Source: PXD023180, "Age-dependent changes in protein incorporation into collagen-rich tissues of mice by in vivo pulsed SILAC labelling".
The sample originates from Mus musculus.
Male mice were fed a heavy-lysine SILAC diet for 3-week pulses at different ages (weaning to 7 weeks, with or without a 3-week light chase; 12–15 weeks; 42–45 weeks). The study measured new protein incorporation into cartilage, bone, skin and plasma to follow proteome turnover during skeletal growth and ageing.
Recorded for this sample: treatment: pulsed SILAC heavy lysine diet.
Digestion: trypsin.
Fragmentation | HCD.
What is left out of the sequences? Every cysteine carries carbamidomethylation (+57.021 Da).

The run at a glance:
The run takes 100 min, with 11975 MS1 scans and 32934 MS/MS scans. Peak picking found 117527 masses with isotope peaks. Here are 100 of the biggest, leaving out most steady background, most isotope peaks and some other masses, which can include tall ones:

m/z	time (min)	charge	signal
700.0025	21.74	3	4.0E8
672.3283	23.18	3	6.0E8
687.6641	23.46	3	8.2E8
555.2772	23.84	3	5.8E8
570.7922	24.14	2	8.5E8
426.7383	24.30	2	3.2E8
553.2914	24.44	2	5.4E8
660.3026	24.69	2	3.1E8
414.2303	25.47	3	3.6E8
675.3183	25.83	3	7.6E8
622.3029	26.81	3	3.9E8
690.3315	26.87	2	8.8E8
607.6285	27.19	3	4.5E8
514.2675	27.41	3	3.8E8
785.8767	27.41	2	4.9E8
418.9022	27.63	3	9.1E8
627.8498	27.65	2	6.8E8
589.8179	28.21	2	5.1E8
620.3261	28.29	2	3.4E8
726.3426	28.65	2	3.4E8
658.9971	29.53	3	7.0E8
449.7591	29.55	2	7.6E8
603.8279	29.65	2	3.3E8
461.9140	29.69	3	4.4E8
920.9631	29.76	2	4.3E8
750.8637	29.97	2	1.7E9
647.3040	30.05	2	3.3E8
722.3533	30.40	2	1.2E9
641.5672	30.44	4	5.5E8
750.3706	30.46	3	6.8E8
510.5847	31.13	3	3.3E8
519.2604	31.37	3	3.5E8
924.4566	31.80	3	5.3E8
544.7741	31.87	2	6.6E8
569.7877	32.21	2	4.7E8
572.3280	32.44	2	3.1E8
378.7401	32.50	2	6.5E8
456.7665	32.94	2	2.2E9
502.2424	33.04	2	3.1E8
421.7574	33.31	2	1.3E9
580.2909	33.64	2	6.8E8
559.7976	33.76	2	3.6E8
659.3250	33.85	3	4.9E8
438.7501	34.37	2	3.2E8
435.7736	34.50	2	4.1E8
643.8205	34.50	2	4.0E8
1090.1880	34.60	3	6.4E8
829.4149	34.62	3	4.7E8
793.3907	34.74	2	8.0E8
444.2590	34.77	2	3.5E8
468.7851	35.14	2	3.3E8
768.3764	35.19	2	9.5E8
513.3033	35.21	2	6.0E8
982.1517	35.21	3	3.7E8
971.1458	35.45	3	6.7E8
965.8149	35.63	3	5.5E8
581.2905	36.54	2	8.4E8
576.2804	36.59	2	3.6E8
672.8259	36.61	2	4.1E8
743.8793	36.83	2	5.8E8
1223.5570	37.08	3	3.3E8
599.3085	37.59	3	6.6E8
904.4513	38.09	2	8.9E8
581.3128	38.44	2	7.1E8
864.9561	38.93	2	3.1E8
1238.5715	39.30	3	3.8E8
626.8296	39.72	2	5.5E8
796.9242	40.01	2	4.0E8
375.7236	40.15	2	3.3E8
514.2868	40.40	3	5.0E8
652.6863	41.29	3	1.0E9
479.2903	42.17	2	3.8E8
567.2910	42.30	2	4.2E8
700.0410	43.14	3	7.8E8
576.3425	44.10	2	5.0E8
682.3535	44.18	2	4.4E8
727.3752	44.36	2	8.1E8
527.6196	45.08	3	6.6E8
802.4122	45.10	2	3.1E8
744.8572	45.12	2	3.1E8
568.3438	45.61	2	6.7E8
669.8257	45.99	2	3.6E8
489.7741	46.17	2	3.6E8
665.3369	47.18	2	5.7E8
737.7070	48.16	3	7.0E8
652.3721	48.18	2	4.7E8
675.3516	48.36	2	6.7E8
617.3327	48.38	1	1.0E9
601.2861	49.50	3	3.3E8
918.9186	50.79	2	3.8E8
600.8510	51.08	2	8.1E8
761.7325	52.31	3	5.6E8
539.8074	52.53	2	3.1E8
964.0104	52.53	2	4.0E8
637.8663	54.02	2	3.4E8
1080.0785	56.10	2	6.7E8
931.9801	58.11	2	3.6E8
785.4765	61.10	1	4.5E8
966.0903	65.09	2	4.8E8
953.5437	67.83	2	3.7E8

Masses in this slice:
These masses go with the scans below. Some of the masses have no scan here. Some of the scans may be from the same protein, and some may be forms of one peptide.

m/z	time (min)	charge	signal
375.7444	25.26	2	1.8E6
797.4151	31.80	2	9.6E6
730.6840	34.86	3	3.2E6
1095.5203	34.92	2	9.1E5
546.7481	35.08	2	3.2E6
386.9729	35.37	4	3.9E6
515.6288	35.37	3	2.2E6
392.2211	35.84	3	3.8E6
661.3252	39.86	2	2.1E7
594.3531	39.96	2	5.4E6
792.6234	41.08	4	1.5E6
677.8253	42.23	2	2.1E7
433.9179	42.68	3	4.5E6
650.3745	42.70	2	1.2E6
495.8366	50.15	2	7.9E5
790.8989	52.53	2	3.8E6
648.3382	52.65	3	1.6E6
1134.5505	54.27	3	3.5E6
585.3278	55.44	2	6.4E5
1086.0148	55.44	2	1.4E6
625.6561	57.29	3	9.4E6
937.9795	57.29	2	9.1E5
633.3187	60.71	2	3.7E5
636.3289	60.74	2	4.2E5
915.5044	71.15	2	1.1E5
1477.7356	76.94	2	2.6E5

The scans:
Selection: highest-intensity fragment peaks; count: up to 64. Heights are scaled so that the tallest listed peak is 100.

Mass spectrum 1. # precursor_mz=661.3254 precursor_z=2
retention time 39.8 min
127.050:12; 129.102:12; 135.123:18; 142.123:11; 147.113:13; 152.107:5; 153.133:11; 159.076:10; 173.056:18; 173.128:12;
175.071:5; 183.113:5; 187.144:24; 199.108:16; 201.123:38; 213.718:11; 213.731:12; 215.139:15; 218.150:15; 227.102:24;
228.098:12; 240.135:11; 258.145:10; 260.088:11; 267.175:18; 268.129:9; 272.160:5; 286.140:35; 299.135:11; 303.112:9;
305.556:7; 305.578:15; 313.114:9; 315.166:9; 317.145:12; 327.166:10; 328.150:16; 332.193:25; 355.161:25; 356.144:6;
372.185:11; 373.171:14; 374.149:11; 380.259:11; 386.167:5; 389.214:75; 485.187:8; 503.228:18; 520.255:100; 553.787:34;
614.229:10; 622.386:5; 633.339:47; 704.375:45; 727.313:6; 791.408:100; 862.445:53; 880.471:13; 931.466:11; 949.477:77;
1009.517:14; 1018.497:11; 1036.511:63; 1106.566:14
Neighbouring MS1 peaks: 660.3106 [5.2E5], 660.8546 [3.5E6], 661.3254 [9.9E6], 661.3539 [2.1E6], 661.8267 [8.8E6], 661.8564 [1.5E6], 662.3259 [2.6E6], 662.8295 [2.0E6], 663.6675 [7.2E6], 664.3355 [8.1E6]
Best hit: not identified

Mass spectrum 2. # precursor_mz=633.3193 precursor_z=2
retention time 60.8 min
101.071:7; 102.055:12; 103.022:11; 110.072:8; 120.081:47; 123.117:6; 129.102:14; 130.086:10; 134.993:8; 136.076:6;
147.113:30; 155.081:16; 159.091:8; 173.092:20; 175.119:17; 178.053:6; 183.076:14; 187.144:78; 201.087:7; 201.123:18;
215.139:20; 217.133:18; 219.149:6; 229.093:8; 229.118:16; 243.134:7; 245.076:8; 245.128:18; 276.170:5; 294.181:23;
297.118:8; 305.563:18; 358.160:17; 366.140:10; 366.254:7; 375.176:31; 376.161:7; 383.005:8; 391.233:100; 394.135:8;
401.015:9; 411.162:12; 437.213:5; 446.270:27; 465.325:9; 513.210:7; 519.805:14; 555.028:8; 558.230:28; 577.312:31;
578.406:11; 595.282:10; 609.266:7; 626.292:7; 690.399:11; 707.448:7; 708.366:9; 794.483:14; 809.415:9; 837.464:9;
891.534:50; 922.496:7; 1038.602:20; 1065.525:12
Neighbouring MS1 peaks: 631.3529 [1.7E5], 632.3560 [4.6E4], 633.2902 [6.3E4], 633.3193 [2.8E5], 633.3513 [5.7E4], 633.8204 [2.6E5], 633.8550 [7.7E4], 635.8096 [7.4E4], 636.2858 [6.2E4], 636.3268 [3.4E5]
Best hit: EANNFLWPFK
Probability correct: 99%
Protein: Large ribosomal subunit protein uL30 (Rpl7, P14148)
Explained peaks:
a1: 102.055
imm(F): 120.081
y1-H2O: 129.102
y1-NH3: 130.086
y1: 147.113
imm(W): 159.091
a2: 173.092
b2-H2O: 183.076
b2: 201.087
y2-H2O: 276.170
y2: 294.181
b3-H2O: 297.118
NNF internal: 376.161
y3: 391.233
b4-H2O: 411.162
b5-H2O: 558.230
y4: 577.312
y5: 690.399
y6: 837.464

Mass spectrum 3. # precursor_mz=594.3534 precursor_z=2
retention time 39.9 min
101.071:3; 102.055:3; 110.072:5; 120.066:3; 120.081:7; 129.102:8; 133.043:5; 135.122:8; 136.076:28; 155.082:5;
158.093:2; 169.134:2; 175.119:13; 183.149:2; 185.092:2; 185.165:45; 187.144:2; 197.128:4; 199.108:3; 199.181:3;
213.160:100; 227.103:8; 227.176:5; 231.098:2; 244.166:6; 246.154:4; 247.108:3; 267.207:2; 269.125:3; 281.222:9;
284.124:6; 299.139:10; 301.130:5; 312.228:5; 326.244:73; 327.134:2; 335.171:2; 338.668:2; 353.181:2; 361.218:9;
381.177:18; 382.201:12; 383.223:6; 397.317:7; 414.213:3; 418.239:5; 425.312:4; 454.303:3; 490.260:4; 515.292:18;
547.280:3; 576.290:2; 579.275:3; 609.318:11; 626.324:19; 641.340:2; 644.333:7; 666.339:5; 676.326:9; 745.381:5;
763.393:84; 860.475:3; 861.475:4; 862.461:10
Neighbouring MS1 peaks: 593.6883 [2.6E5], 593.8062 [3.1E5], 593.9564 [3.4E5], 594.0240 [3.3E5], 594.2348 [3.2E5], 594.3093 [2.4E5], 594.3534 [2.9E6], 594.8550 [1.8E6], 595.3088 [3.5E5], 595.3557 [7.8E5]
Best hit: VLLVPGPEK[Label:13C(6)]ET
Probability correct: 99%
Protein: Synaptic vesicle membrane protein VAT-1 homolog (Vat1, Q62465)
Explained peaks:
y1-H2O: 102.055
y1: 120.066
PG internal: 155.082
VP-CO internal: 169.134
a2: 185.165
VP internal: 197.128
PE-CO internal: 199.108
LL-CO internal: 199.181
b2: 213.160
PE internal: 227.103
LL internal: 227.176
y2-H2O: 231.098
GPE internal: 284.124
b3: 326.244
PEK[Label:13C(6)] internal: 361.218
PGPE internal: 381.177
y7(2+): 382.201
y3: 383.223
a4: 397.317
GPEK[Label:13C(6)] internal: 418.239
b4: 425.312
PEK[Label:13C(6)]E internal: 490.260
PGPEK[Label:13C(6)] internal: 515.292
y5: 609.318
PGPEK[Label:13C(6)]E internal: 644.333
y6: 666.339
y7-H2O: 745.381
y7: 763.393
y8: 862.461

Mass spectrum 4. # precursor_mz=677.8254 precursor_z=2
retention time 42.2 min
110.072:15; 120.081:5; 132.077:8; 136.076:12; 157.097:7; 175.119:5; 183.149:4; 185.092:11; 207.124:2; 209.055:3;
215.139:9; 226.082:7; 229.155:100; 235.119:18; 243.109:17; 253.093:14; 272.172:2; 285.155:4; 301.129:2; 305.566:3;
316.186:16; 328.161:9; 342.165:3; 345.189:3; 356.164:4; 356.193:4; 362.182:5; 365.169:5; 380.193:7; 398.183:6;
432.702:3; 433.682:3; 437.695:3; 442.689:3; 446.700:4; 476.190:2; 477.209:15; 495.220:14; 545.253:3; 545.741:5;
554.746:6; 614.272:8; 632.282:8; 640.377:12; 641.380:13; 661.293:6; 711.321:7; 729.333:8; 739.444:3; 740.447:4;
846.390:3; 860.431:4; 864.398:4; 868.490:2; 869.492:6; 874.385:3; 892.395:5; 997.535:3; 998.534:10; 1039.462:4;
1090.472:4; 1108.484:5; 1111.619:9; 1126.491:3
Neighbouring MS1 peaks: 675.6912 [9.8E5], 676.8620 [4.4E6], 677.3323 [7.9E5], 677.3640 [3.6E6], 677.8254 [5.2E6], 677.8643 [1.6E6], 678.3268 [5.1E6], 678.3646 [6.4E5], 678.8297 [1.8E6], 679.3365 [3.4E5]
Best hit: unknown
Part of the spectrum fits: NQLEEVPSALPR (2+), giving y1 175.119, b2 243.109, y2 272.172, b3 356.193, y6 640.377, y7 739.444, y8 868.490, y9 997.535

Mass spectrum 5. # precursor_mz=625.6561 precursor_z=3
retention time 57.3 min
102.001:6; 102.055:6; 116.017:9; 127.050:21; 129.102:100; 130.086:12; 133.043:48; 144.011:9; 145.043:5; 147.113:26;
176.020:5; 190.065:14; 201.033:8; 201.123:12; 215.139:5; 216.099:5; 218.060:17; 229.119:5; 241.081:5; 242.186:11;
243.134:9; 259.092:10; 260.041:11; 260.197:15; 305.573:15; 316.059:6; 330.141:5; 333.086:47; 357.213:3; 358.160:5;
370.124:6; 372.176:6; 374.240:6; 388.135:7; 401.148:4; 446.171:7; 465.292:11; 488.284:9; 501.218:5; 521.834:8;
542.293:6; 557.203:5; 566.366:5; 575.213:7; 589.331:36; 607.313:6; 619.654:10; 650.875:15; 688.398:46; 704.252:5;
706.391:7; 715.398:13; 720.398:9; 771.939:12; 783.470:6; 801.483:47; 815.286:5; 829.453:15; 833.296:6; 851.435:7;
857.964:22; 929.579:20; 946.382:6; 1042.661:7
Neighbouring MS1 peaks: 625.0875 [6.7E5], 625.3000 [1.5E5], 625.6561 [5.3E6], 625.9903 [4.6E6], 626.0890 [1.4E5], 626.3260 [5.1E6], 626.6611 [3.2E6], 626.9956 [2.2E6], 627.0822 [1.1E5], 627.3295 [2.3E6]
Best hit: CGDLEEELKIVTNNLK
Probability correct: 99%
Protein: Tropomyosin beta chain (Tpm2, P58774)
Explained peaks:
imm(E): 102.055
y1-H2O: 129.102
y1-NH3: 130.086
a1: 133.043
y1: 147.113
a2: 190.065
VT internal: 201.123
LE-CO internal: 215.139
TN internal: 216.099
b2: 218.060
DL internal: 229.119
EE-H2O internal: 241.081
y2-H2O: 242.186
LE internal: 243.134
EE internal: 259.092
y2: 260.197
TNN internal: 330.141
b3: 333.086
y3-NH3: 357.213
DLE internal: 358.160
EEE-H2O internal: 370.124
LEE internal: 372.176
y3: 374.240
EEE internal: 388.135
b4: 446.171
y8(2+): 465.292
y4: 488.284
LEEE internal: 501.218
y9(2+): 521.834
b5-H2O: 557.203
b5: 575.213
y5: 589.331
parent-H2O(3+): 619.654
y11(2+): 650.875
y6: 688.398
b6: 704.252
y12-H2O(2+): 706.391
y12(2+): 715.398
y13(2+): 771.939
y7-H2O: 783.470
y7: 801.483
b7-H2O: 815.286
y14(2+): 829.453
b7: 833.296
y15(2+): 857.964
y8: 929.579
b8: 946.382
y9: 1042.661
Likely also present: AGKPVICATQMLESMIK (3+), giving b6 566.366, y5 607.313, y6 720.398, y7 851.435

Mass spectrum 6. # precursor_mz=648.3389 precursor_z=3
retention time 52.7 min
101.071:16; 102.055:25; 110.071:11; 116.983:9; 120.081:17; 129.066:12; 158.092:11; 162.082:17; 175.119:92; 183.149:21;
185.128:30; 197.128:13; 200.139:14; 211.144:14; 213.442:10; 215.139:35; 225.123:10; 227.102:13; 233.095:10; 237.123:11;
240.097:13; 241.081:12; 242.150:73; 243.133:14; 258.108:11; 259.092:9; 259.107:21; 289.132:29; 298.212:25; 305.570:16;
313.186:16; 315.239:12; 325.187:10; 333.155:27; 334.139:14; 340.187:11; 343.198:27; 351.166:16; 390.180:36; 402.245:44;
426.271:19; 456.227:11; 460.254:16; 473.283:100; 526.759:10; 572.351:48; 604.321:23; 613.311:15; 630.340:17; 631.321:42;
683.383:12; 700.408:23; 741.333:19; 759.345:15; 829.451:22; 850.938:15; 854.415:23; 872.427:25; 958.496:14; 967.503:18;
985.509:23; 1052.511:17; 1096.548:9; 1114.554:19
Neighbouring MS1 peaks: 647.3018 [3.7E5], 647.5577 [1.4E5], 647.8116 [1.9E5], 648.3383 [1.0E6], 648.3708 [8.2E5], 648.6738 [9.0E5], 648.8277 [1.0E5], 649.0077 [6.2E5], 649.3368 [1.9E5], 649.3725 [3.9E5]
Best hit: ELGGRMDLLEEQVAGAVR
Probability correct: 99%
Protein: EMILIN-1 (Emilin1, Q99K41)
Explained peaks:
imm(Q): 101.071
a1: 102.055
AG internal: 129.066
y1-NH3: 158.092
y1: 175.119
a2: 215.139
b2-H2O: 225.123
EQ-H2O internal: 240.097
EE-H2O internal: 241.081
b2: 243.133
EQ internal: 258.108
EE internal: 259.092
y4: 402.245
y5: 473.283
y6: 572.351
y7-NH3: 683.383
y7: 700.408
b7-H2O: 741.333
b7: 759.345
y8: 829.451
y16(2+): 850.938
b8-H2O: 854.415
b8: 872.427
y9: 958.496
b9-H2O: 967.503
b9: 985.509
b10-H2O: 1096.548
b10: 1114.554

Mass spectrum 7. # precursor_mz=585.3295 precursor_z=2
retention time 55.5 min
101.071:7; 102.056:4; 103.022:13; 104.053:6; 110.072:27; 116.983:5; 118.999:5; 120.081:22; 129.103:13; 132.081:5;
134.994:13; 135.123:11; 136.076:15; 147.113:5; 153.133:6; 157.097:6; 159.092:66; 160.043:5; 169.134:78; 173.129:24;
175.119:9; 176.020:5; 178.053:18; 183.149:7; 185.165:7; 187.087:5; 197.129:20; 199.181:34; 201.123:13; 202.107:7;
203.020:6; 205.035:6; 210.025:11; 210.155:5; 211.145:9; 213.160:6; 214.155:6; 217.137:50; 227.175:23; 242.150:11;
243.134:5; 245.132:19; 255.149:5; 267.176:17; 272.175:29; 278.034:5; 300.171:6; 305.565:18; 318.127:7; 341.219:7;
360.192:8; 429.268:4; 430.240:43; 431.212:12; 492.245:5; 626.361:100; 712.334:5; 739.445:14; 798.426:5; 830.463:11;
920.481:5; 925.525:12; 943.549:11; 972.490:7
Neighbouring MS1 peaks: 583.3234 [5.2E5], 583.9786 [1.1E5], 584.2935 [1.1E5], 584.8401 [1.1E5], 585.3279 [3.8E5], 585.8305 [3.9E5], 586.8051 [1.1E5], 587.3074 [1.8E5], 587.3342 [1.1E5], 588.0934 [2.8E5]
Best hit: LMWIPVYGGK[Label:13C(6)]
Probability correct: 99%
Protein: Collagen alpha-1(XIV) chain (Col14a1, Q80X19)
Explained peaks:
imm(M): 104.053
y1-H2O: 135.123
imm(Y): 136.076
y1: 153.133
imm(W): 159.092
y2: 210.155
a2: 217.137
b2: 245.132
y3: 267.176
PVY internal: 360.192
y4: 430.240
b3: 431.212
y6: 626.361
y7: 739.445
y8: 925.525

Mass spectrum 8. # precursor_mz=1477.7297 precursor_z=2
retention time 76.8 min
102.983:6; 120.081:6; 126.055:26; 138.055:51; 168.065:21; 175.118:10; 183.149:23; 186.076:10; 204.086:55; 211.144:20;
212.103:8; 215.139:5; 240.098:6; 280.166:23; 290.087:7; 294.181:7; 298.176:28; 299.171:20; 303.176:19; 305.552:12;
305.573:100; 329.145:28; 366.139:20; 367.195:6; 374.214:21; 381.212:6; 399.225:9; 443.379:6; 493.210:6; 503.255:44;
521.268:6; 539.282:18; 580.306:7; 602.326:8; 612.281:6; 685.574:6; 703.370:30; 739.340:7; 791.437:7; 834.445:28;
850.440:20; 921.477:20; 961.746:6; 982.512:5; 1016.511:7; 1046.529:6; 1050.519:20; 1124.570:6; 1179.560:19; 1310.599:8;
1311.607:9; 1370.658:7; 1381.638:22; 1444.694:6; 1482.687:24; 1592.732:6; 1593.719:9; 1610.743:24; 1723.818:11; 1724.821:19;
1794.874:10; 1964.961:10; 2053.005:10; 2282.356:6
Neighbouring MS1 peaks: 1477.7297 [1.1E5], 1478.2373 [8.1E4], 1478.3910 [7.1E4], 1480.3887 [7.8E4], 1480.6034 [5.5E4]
Best hit: ITPLSTGTMSGLAIQTAMEEAFTVEAGAR isolated at M+1
Probability correct: 60%
Protein: Matrilin-3 (Matn3, O35701), if the peptide is right
Explained peaks:
imm(F): 120.081
y1: 175.118
b2: 215.139
PLS-H2O internal: 280.166
b3-H2O: 294.181
PLS internal: 298.176
y3: 303.176
EAGA internal: 329.145
y4: 374.214
TPLS internal: 399.225
y5: 503.255
y6: 602.326
y7: 703.370
y8: 850.440
y9: 921.477
y10: 1050.519
y11: 1179.560
y12: 1310.599
y12 iso1: 1311.607
y13: 1381.638
y14: 1482.687
y15-H2O: 1592.732
y15-NH3: 1593.719
y15: 1610.743
y16: 1723.818
y16 iso1: 1724.821
y17: 1794.874
y19: 1964.961

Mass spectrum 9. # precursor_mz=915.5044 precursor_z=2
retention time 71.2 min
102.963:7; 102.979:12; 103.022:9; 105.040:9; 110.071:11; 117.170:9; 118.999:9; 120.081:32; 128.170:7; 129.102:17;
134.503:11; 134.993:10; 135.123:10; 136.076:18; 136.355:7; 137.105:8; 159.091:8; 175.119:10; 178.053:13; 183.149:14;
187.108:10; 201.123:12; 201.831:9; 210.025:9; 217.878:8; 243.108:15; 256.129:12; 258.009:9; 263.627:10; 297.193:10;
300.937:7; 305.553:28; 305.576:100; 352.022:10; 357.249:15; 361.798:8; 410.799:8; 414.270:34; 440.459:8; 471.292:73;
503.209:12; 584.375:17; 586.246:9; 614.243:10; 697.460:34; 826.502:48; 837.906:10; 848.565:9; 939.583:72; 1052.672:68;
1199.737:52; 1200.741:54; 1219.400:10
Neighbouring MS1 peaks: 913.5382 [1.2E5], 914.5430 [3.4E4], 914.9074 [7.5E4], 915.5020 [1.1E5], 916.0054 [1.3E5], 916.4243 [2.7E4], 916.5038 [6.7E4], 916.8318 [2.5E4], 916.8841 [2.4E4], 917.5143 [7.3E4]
Best hit: VSSDNQFLLELIGGPLK
Probability correct: 99%
Protein: Thrombospondin-2 (Thbs2, Q03350)
Explained peaks:
imm(F): 120.081
y1-H2O: 129.102
b2: 187.108
NQ internal: 243.108
b3-H2O: 256.129
y3: 357.249
y4: 414.270
y5: 471.292
b5: 503.209
y6: 584.375
b6-NH3: 614.243
y7: 697.460
y8: 826.502
y9: 939.583
y10: 1052.672
y11: 1199.737
y11 iso1: 1200.741

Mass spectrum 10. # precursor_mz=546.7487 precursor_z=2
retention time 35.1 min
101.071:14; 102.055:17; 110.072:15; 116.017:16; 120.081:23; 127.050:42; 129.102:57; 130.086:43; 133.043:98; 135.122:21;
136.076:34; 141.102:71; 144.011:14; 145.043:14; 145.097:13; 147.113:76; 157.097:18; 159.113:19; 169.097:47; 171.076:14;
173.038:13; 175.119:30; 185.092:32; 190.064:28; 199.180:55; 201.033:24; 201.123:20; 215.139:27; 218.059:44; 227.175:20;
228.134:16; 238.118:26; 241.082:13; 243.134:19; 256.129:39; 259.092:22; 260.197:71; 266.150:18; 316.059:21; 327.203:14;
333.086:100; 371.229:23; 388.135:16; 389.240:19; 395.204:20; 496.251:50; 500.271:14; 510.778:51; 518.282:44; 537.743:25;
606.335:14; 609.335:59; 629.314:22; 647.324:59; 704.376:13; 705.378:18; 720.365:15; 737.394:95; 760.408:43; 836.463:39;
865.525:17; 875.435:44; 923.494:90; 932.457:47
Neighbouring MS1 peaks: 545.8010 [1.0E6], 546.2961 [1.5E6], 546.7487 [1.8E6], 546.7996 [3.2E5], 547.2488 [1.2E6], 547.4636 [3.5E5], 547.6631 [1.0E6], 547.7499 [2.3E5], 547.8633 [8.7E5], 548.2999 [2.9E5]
Relative to scan 5, the neutral mass is about 782.46 Da lighter. Shared peaks include that scan's b2, b3, y1 and y2.
Best hit: CGDLEEELK
Probability correct: 99%
Protein: Tropomyosin beta chain (Tpm2, P58774) (or a close relative)
Explained peaks:
imm(E): 102.055
y1-H2O: 129.102
y1-NH3: 130.086
a1: 133.043
y1: 147.113
a2: 190.064
b2: 218.059
y2: 260.197
b3: 333.086
y3-H2O: 371.229
EEE internal: 388.135
y3: 389.240
y4-H2O: 500.271
y4: 518.282
parent-H2O(2+): 537.743
y5-H2O: 629.314
y5: 647.324
y6: 760.408
y7: 875.435
y8: 932.457

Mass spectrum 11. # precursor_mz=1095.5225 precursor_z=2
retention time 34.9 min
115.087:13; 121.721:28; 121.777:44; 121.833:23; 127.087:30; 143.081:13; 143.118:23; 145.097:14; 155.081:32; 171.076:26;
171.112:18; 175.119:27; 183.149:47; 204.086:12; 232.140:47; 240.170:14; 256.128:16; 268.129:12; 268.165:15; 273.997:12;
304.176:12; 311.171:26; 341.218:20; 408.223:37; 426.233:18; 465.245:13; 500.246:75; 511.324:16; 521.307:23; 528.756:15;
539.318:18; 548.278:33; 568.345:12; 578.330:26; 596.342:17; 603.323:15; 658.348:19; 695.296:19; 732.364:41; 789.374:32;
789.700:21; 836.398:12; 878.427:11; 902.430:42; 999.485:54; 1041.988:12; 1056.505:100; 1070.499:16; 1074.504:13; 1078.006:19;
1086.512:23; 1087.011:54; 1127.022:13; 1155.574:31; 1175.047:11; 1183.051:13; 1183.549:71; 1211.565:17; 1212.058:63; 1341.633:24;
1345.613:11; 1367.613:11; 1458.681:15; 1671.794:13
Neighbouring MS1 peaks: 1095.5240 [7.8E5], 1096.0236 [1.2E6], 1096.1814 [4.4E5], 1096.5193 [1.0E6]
Best hit: FRGLEEGQAQAGQCPSLEGR
Probability correct: 90%
Protein: EMILIN-1 (Emilin1, Q99K41)
Explained peaks:
y1: 175.119
y2: 232.140
b2: 304.176
y10-H2O(2+): 528.756
b5: 603.323
y6: 658.348
b6: 732.364
b7: 789.374
y10-H2O: 1056.505
y10: 1074.504
parent-H2O(2+): 1086.512
parent-NH3(2+): 1087.011
y14: 1458.681

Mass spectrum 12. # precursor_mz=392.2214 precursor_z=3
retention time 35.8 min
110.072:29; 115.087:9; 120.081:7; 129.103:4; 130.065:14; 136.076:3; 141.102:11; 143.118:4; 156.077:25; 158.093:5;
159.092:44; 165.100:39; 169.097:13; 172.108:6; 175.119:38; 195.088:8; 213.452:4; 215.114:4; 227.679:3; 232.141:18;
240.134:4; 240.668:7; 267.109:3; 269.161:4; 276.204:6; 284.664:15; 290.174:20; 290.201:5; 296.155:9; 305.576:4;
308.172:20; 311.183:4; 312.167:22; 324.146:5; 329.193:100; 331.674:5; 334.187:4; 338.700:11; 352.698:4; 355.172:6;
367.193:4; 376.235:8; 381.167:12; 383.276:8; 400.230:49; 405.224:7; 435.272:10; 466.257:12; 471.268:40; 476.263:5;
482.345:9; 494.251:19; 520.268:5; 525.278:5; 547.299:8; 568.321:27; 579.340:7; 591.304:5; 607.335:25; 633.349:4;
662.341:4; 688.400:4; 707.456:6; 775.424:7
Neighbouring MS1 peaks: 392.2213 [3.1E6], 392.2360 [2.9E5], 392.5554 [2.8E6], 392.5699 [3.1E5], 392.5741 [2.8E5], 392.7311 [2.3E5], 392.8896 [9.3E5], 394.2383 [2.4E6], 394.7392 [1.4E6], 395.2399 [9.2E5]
Best hit: LGHWLPAAPGR
Probability correct: 99%
Protein: EMILIN-1 (Emilin1, Q99K41)
Explained peaks:
imm(H): 110.072
PA-CO internal: 141.102
a2: 143.118
y1-NH3: 158.093
imm(W): 159.092
y3(2+): 165.100
PA internal: 169.097
y1: 175.119
GH internal: 195.088
y2-NH3: 215.114
y2: 232.141
PAA internal: 240.134
y6(2+): 284.664
b3: 308.172
y3-H2O: 311.183
y3-NH3: 312.167
HW internal: 324.146
y3: 329.193
b6(2+): 352.698
GHW internal: 381.167
y4: 400.230
a4: 466.257
y5: 471.268
b4: 494.251
y6: 568.321
a5: 579.340
b5: 607.335
b7: 775.424

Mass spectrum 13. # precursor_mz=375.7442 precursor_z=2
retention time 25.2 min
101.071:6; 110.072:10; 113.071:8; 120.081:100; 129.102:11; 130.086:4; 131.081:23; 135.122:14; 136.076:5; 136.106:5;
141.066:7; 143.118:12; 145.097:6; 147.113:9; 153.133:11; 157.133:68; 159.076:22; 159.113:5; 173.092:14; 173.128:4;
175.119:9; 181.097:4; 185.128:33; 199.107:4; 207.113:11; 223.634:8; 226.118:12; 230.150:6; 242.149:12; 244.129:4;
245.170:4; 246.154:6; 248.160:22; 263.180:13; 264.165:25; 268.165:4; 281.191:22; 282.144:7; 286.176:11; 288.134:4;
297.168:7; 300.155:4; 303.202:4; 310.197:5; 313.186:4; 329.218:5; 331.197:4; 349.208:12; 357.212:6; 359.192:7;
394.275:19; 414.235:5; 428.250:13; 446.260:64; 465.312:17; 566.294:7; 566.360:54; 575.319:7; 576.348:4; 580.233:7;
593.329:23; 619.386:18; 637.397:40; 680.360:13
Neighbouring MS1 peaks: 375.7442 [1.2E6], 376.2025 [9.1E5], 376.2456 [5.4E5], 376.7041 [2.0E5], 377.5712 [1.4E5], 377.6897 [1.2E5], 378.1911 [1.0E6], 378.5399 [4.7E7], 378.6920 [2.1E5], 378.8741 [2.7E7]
Best hit: LATALQK[Label:13C(6)]
Probability correct: 95%
Protein: Tropomyosin beta chain (Tpm2, P58774) (or a close relative)
Explained peaks:
imm(Q): 101.071
y1-H2O: 135.122
y1-NH3: 136.106
y1: 153.133
a2: 157.133
b2: 185.128
ATA-H2O internal: 226.118
ATA internal: 244.129
y2-H2O: 263.180
y2-NH3: 264.165
b3-H2O: 268.165
y2: 281.191
b3: 286.176
y6-H2O(2+): 310.197
ALQ internal: 313.186
a4: 329.218
b4: 357.212
y3: 394.275
TALQ internal: 414.235
y4: 465.312
y5: 566.360
y6-H2O: 619.386
y6: 637.397

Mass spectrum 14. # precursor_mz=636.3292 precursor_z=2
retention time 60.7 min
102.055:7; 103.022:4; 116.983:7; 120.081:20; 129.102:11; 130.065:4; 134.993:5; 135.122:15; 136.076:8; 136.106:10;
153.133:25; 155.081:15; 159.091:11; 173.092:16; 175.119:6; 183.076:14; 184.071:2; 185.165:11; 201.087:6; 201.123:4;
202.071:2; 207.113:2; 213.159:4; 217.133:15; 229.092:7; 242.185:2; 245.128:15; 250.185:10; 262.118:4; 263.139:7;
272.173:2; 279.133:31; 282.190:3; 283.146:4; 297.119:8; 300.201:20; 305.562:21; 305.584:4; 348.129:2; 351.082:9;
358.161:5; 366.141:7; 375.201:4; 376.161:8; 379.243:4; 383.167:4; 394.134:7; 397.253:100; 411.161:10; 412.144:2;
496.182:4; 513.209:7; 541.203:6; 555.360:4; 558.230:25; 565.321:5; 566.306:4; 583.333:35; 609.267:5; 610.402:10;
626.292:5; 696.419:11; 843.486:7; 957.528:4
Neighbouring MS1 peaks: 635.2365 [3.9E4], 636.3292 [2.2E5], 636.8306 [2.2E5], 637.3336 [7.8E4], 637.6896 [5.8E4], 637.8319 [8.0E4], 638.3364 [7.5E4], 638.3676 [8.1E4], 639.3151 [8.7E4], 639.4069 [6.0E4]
Against scan 2, the neutral mass is about 6.02 Da heavier. Recurring here: that scan's b2. Shifted by that mass: that scan's y1 to 153.133, y2 to 300.201, y3 to 397.253, y4 to 583.333, y5 to 696.419.
Best hit: EANNFLWPFK[Label:13C(6)]
Probability correct: 99%
Protein: Large ribosomal subunit protein uL30 (Rpl7, P14148)
Explained peaks:
a1: 102.055
imm(F): 120.081
y1-H2O: 135.122
y1-NH3: 136.106
y1: 153.133
imm(W): 159.091
a2: 173.092
b2-H2O: 183.076
b2: 201.087
PF-CO internal: 217.133
NN internal: 229.092
PF internal: 245.128
NF internal: 262.118
y2-H2O: 282.190
b3-H2O: 297.119
y2: 300.201
NFL internal: 375.201
NNF internal: 376.161
y3-H2O: 379.243
y3: 397.253
b4-H2O: 411.161
b4-NH3: 412.144
b5-H2O: 558.230
y4-H2O: 565.321
y4-NH3: 566.306
y4: 583.333
y5: 696.419
y6: 843.486
y7: 957.528

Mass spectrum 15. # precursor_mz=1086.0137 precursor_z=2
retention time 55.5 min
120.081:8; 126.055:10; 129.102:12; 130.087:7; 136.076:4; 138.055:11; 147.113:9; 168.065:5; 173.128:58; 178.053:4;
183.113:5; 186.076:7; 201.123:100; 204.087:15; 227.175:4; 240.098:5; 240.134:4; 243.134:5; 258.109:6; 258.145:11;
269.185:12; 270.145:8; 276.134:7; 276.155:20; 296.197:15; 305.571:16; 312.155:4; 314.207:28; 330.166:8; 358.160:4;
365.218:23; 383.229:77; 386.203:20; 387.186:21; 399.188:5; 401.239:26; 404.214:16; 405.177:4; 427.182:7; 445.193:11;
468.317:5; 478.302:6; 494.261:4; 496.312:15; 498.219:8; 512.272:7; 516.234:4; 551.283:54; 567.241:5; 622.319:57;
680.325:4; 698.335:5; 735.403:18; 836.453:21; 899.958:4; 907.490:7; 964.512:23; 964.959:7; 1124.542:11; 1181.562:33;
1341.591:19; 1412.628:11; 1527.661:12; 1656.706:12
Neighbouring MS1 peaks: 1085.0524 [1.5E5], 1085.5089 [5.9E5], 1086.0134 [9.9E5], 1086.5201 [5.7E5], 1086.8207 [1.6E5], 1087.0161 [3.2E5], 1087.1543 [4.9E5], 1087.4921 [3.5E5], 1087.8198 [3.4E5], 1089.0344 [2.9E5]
Best hit: SLISIEDACGCGATLAFQEK isolated at M+1
Probability correct: 99%
Protein: Matrilin-3 (Matn3, O35701)
Explained peaks:
imm(F): 120.081
y1-H2O: 129.102
y1-NH3: 130.087
y1: 147.113
a2: 173.128
b2-H2O: 183.113
b2: 201.123
LI internal: 227.175
QE-H2O internal: 240.098
IE internal: 243.134
QE internal: 258.109
y2-H2O: 258.145
FQ internal: 276.134
y2: 276.155
b3-H2O: 296.197
SIE-H2O internal: 312.155
b3: 314.207
SIE internal: 330.166
IED internal: 358.160
b4-H2O: 383.229
y3-H2O: 386.203
y3-NH3: 387.186
b4: 401.239
y3: 404.214
FQE internal: 405.177
SIED internal: 445.193
b5-H2O: 496.312
y4: 551.283
y5: 622.319
y6: 735.403
y7: 836.453
y8: 907.490
y9: 964.512
y10: 1124.542
y11: 1181.562
y12: 1341.591
y13: 1412.628
y14: 1527.661
y15: 1656.706

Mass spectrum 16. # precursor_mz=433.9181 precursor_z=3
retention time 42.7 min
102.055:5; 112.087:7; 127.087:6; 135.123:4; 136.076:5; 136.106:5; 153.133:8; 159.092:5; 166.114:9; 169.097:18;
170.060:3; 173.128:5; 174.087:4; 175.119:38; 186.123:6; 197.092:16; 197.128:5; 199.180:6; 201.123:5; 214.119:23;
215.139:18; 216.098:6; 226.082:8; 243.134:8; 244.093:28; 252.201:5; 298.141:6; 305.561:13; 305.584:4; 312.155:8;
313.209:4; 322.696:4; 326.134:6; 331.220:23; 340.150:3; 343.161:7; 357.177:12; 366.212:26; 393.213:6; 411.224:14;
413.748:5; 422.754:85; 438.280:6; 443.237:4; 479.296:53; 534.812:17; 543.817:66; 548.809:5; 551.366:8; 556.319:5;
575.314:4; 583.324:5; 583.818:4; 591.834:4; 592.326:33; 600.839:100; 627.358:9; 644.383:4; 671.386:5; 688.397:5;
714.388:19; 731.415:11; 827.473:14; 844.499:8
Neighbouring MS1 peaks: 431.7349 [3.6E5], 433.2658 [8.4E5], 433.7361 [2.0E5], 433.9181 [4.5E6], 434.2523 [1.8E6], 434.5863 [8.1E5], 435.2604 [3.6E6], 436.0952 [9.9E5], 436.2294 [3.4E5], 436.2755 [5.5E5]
Best hit: VNEILSALERR
Probability correct: 99%
Protein: EMILIN-1 (Emilin1, Q99K41)
Explained peaks:
imm(E): 102.055
imm(R-NH3): 112.087
y2(2+): 166.114
LS-CO internal: 173.128
y1: 175.119
a2: 186.123
b2-NH3: 197.092
LS internal: 201.123
b2: 214.119
EI-CO internal: 215.139
NE-CO internal: 216.098
NE-H2O internal: 226.082
EI internal: 243.134
NE internal: 244.093
y2-H2O: 313.209
y5(2+): 322.696
b3-NH3: 326.134
y2: 331.220
b3: 343.161
NEI internal: 357.177
y6(2+): 366.212
y7-H2O(2+): 413.748
y7(2+): 422.754
y3-NH3: 443.237
y8(2+): 479.296
y9-H2O(2+): 534.812
y9(2+): 543.817
y4-NH3: 556.319
y10-H2O(2+): 591.834
y10-NH3(2+): 592.326
y10(2+): 600.839
y5-NH3: 627.358
y5: 644.383
y6-NH3: 714.388
y6: 731.415
y7-NH3: 827.473
y7: 844.499

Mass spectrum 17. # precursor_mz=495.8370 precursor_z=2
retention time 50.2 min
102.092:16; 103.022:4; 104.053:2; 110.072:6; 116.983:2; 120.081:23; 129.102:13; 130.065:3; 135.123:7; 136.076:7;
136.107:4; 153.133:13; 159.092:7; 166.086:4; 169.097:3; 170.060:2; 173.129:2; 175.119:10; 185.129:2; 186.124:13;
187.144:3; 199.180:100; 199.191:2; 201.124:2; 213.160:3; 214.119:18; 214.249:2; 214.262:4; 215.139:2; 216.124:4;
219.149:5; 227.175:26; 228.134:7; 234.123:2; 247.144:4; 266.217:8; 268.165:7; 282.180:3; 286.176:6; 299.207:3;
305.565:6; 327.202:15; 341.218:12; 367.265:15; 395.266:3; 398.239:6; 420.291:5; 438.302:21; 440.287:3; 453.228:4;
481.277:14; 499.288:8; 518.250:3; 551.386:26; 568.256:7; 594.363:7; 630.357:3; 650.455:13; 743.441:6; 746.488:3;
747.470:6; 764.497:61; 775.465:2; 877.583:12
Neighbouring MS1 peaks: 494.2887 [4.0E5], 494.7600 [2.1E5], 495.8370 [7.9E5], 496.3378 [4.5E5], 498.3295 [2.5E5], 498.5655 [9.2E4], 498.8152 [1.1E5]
Best hit: LLNVLATIK[Label:13C(6)]
Probability correct: 99%
Protein: Glycosaminoglycan xylosylkinase (Fam20b, Q8VCS3)
Explained peaks:
y1-H2O: 135.123
y1-NH3: 136.107
y1: 153.133
LA internal: 185.129
NV-CO internal: 186.124
TI-CO internal: 187.144
a2: 199.180
VL internal: 213.160
NV internal: 214.119
TI internal: 215.139
b2: 227.175
LN internal: 228.134
y2: 266.217
LAT-H2O internal: 268.165
LAT internal: 286.176
LNV internal: 327.202
b3: 341.218
y3: 367.265
NVLA internal: 398.239
y4-H2O: 420.291
y4: 438.302
b4: 440.287
y5: 551.386
y6: 650.455
y7-H2O: 746.488
y7-NH3: 747.470
y7: 764.497
y8: 877.583

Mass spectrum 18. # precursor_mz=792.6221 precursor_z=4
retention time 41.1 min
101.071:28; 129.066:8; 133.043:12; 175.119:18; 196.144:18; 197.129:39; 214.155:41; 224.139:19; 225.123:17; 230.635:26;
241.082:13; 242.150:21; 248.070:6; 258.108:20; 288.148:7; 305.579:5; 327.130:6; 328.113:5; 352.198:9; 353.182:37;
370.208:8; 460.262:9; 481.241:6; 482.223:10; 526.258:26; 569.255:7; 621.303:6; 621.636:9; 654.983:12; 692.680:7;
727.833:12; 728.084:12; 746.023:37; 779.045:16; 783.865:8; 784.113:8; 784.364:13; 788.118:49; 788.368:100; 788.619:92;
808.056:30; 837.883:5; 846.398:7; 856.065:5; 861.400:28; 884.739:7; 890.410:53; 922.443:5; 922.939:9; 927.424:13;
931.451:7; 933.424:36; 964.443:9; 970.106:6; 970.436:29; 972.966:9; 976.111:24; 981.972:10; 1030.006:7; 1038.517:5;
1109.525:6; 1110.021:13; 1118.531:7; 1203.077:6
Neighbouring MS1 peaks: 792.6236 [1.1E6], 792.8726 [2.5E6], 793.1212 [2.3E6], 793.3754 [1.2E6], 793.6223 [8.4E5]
Best hit: QLQESCSVCLTGLDGFRQQQQEDRER
Probability correct: 99%
Protein: EMILIN-1 (Emilin1, Q99K41)
Explained peaks:
a1: 101.071
imm(C(cam)): 133.043
y1: 175.119
a2: 214.155
b2-H2O: 224.139
b2-NH3: 225.123
y3(2+): 230.635
b2: 242.150
SC internal: 248.070
QE internal: 258.108
y4(2+): 288.148
b3-H2O: 352.198
b3-NH3: 353.182
b3: 370.208
y3: 460.262
b4-H2O: 481.241
b4-NH3: 482.223
y12(3+): 526.258
b5-NH3: 569.255
y15(3+): 621.303
y15(3+) iso1: 621.636
y16(3+): 654.983
y17(3+): 692.680
y18(3+): 746.023
y19(3+): 779.045
parent-H2O(4+): 788.118
parent-NH3(4+): 788.368
parent-NH3(4+) iso1: 788.619
y20(3+): 808.056
y13-NH3(2+): 837.883
y13(2+): 846.398
y21(3+): 861.400
y22(3+): 890.410
y15-H2O(2+): 922.443
y15-NH3(2+): 922.939
y15(2+): 931.451
y23(3+): 933.424
y16-H2O(2+): 972.966
y24(3+): 976.111
y16(2+): 981.972
y17-NH3(2+): 1030.006
y17(2+): 1038.517
y18-H2O(2+): 1109.525
y18-NH3(2+): 1110.021
y18(2+): 1118.531
y20-NH3(2+): 1203.077

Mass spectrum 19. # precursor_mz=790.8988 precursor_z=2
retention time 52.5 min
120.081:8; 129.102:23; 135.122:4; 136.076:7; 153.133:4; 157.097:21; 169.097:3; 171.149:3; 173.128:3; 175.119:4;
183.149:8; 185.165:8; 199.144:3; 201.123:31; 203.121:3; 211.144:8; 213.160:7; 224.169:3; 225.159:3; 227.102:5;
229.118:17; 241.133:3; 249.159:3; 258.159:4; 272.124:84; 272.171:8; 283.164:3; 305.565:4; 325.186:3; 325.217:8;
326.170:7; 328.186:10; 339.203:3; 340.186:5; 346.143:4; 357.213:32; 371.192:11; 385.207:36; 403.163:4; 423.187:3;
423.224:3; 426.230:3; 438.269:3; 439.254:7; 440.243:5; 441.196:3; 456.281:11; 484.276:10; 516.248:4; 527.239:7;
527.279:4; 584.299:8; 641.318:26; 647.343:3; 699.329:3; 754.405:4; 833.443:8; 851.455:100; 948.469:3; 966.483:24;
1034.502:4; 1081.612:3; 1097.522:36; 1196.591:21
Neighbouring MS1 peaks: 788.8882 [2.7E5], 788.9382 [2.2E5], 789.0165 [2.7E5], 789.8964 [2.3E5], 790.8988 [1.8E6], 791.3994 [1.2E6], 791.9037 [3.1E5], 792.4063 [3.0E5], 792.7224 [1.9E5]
Best hit: GVDIVMDPLGGSDTAK[Label:13C(6)]
Probability correct: 99%
Protein: Synaptic vesicle membrane protein VAT-1 homolog (Vat1, Q62465)
Explained peaks:
a2: 129.102
y1-H2O: 135.122
y1: 153.133
b2: 157.097
PL-CO internal: 183.149
IV-CO internal: 185.165
DI-CO internal: 201.123
PL internal: 211.144
IV internal: 213.160
y2: 224.169
DI internal: 229.118
b3: 272.124
PLGG internal: 325.186
y3: 325.217
DPL internal: 326.170
VDI internal: 328.186
VMD internal: 346.143
a4: 357.213
b4: 385.207
y9(2+): 426.230
y4: 440.243
a5: 456.281
b5: 484.276
y5: 527.279
y6: 584.299
y7: 641.318
y8: 754.405
y9-H2O: 833.443
y9: 851.455
y10-H2O: 948.469
y10: 966.483
y11: 1097.522
y12: 1196.591

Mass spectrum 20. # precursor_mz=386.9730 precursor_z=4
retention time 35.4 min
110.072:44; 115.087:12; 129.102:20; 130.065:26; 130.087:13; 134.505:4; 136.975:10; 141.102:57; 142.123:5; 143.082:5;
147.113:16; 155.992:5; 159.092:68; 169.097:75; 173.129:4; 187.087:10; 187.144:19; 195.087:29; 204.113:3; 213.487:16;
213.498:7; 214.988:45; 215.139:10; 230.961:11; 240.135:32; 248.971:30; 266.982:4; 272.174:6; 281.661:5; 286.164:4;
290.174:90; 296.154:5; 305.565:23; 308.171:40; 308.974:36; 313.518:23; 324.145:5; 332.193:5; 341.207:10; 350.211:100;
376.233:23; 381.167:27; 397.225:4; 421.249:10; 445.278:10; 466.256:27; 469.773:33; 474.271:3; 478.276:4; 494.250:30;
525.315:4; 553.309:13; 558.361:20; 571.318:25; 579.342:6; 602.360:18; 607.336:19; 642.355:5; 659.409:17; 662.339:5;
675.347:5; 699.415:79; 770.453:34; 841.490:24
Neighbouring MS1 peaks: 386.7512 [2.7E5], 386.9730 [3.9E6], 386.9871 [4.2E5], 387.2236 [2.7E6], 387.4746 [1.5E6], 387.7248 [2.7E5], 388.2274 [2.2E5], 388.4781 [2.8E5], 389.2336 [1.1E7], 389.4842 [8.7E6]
Against scan 12, this peptide measures about 370.22 Da heavier. Recurring here: that scan's b3, b4 and b5. Shifted by that mass, divided by the ion's charge: that scan's y2 to 602.360 (y5 here), y3 to 699.415 (y6 here), y3(2+) to 350.211 (y6(2+) here), y4 to 770.453 (y7 here), y5 to 841.490 (y8 here).
Best hit: LGHWLPAAPGRLEK
Probability correct: 99%
Protein: EMILIN-1 (Emilin1, Q99K41)
Explained peaks:
imm(H): 110.072
AA-CO internal: 115.087
y1-H2O: 129.102
y1-NH3: 130.087
PA-CO internal: 141.102
AA internal: 143.082
y1: 147.113
imm(W): 159.092
PA internal: 169.097
GH internal: 195.087
PAA internal: 240.135
b3: 308.171
y9(3+): 313.518
HW internal: 324.145
y6-H2O(2+): 341.207
y6(2+): 350.211
GHW internal: 381.167
WLP internal: 397.225
y8(2+): 421.249
a4: 466.256
y9(2+): 469.773
b4: 494.250
PGRLE internal: 553.309
a5: 579.342
y5: 602.360
b5: 607.336
y6: 699.415
y7: 770.453
y8: 841.490

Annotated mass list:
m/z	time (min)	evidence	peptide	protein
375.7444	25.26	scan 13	LATALQK[Label:13C(6)]	Tpm2 (or a close relative)
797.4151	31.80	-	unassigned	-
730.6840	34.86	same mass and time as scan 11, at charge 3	FRGLEEGQAQAGQCPSLEGR	Emilin1
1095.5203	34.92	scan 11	FRGLEEGQAQAGQCPSLEGR	Emilin1
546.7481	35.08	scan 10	CGDLEEELK	Tpm2 (or a close relative)
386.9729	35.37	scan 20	LGHWLPAAPGRLEK	Emilin1
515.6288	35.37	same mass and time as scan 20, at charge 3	LGHWLPAAPGRLEK	Emilin1
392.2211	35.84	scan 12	LGHWLPAAPGR	Emilin1
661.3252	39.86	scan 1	unassigned	-
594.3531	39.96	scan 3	VLLVPGPEK[Label:13C(6)]ET	Vat1
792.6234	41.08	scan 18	QLQESCSVCLTGLDGFRQQQQEDRER	Emilin1
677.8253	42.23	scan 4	unassigned	-
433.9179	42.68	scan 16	VNEILSALERR	Emilin1
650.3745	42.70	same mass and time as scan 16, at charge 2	VNEILSALERR	Emilin1
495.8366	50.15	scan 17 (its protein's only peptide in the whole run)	LLNVLATIK[Label:13C(6)]	Fam20b (rests on one peptide)
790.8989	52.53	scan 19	GVDIVMDPLGGSDTAK[Label:13C(6)]	Vat1
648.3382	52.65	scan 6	ELGGRMDLLEEQVAGAVR	Emilin1
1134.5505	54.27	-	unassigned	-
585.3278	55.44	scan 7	LMWIPVYGGK[Label:13C(6)]	Col14a1
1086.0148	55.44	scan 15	SLISIEDACGCGATLAFQEK isolated at M+1	Matn3
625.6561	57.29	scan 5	CGDLEEELKIVTNNLK	Tpm2
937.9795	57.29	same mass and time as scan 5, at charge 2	CGDLEEELKIVTNNLK	Tpm2
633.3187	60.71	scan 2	EANNFLWPFK	Rpl7
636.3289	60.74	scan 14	EANNFLWPFK[Label:13C(6)]	Rpl7
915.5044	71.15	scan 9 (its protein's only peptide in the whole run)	VSSDNQFLLELIGGPLK	Thbs2 (rests on one peptide)
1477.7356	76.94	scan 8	ITPLSTGTMSGLAIQTAMEEAFTVEAGAR isolated at M+1 (uncertain)	Matn3, if the peptide is right

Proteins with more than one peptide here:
- Scans 3 and 19: 2 peptides of Synaptic vesicle membrane protein VAT-1 homolog (Vat1, Q62465). These scans cover residues 269-284 and 396-406 of its 406 residues.
- Scans 5, 10 and 13: 3 peptides of Tropomyosin beta chain (Tpm2, P58774). These scans cover residues 106-112 and 190-205 of its 284 residues. 2 of the peptides could also come from a close relative.
- Scans 6, 11, 12, 16, 18 and 20: 6 peptides of EMILIN-1 (Emilin1, Q99K41). These scans cover residues 298-323, 436-449, 460-477, 494-504 and 708-727 of its 1017 residues.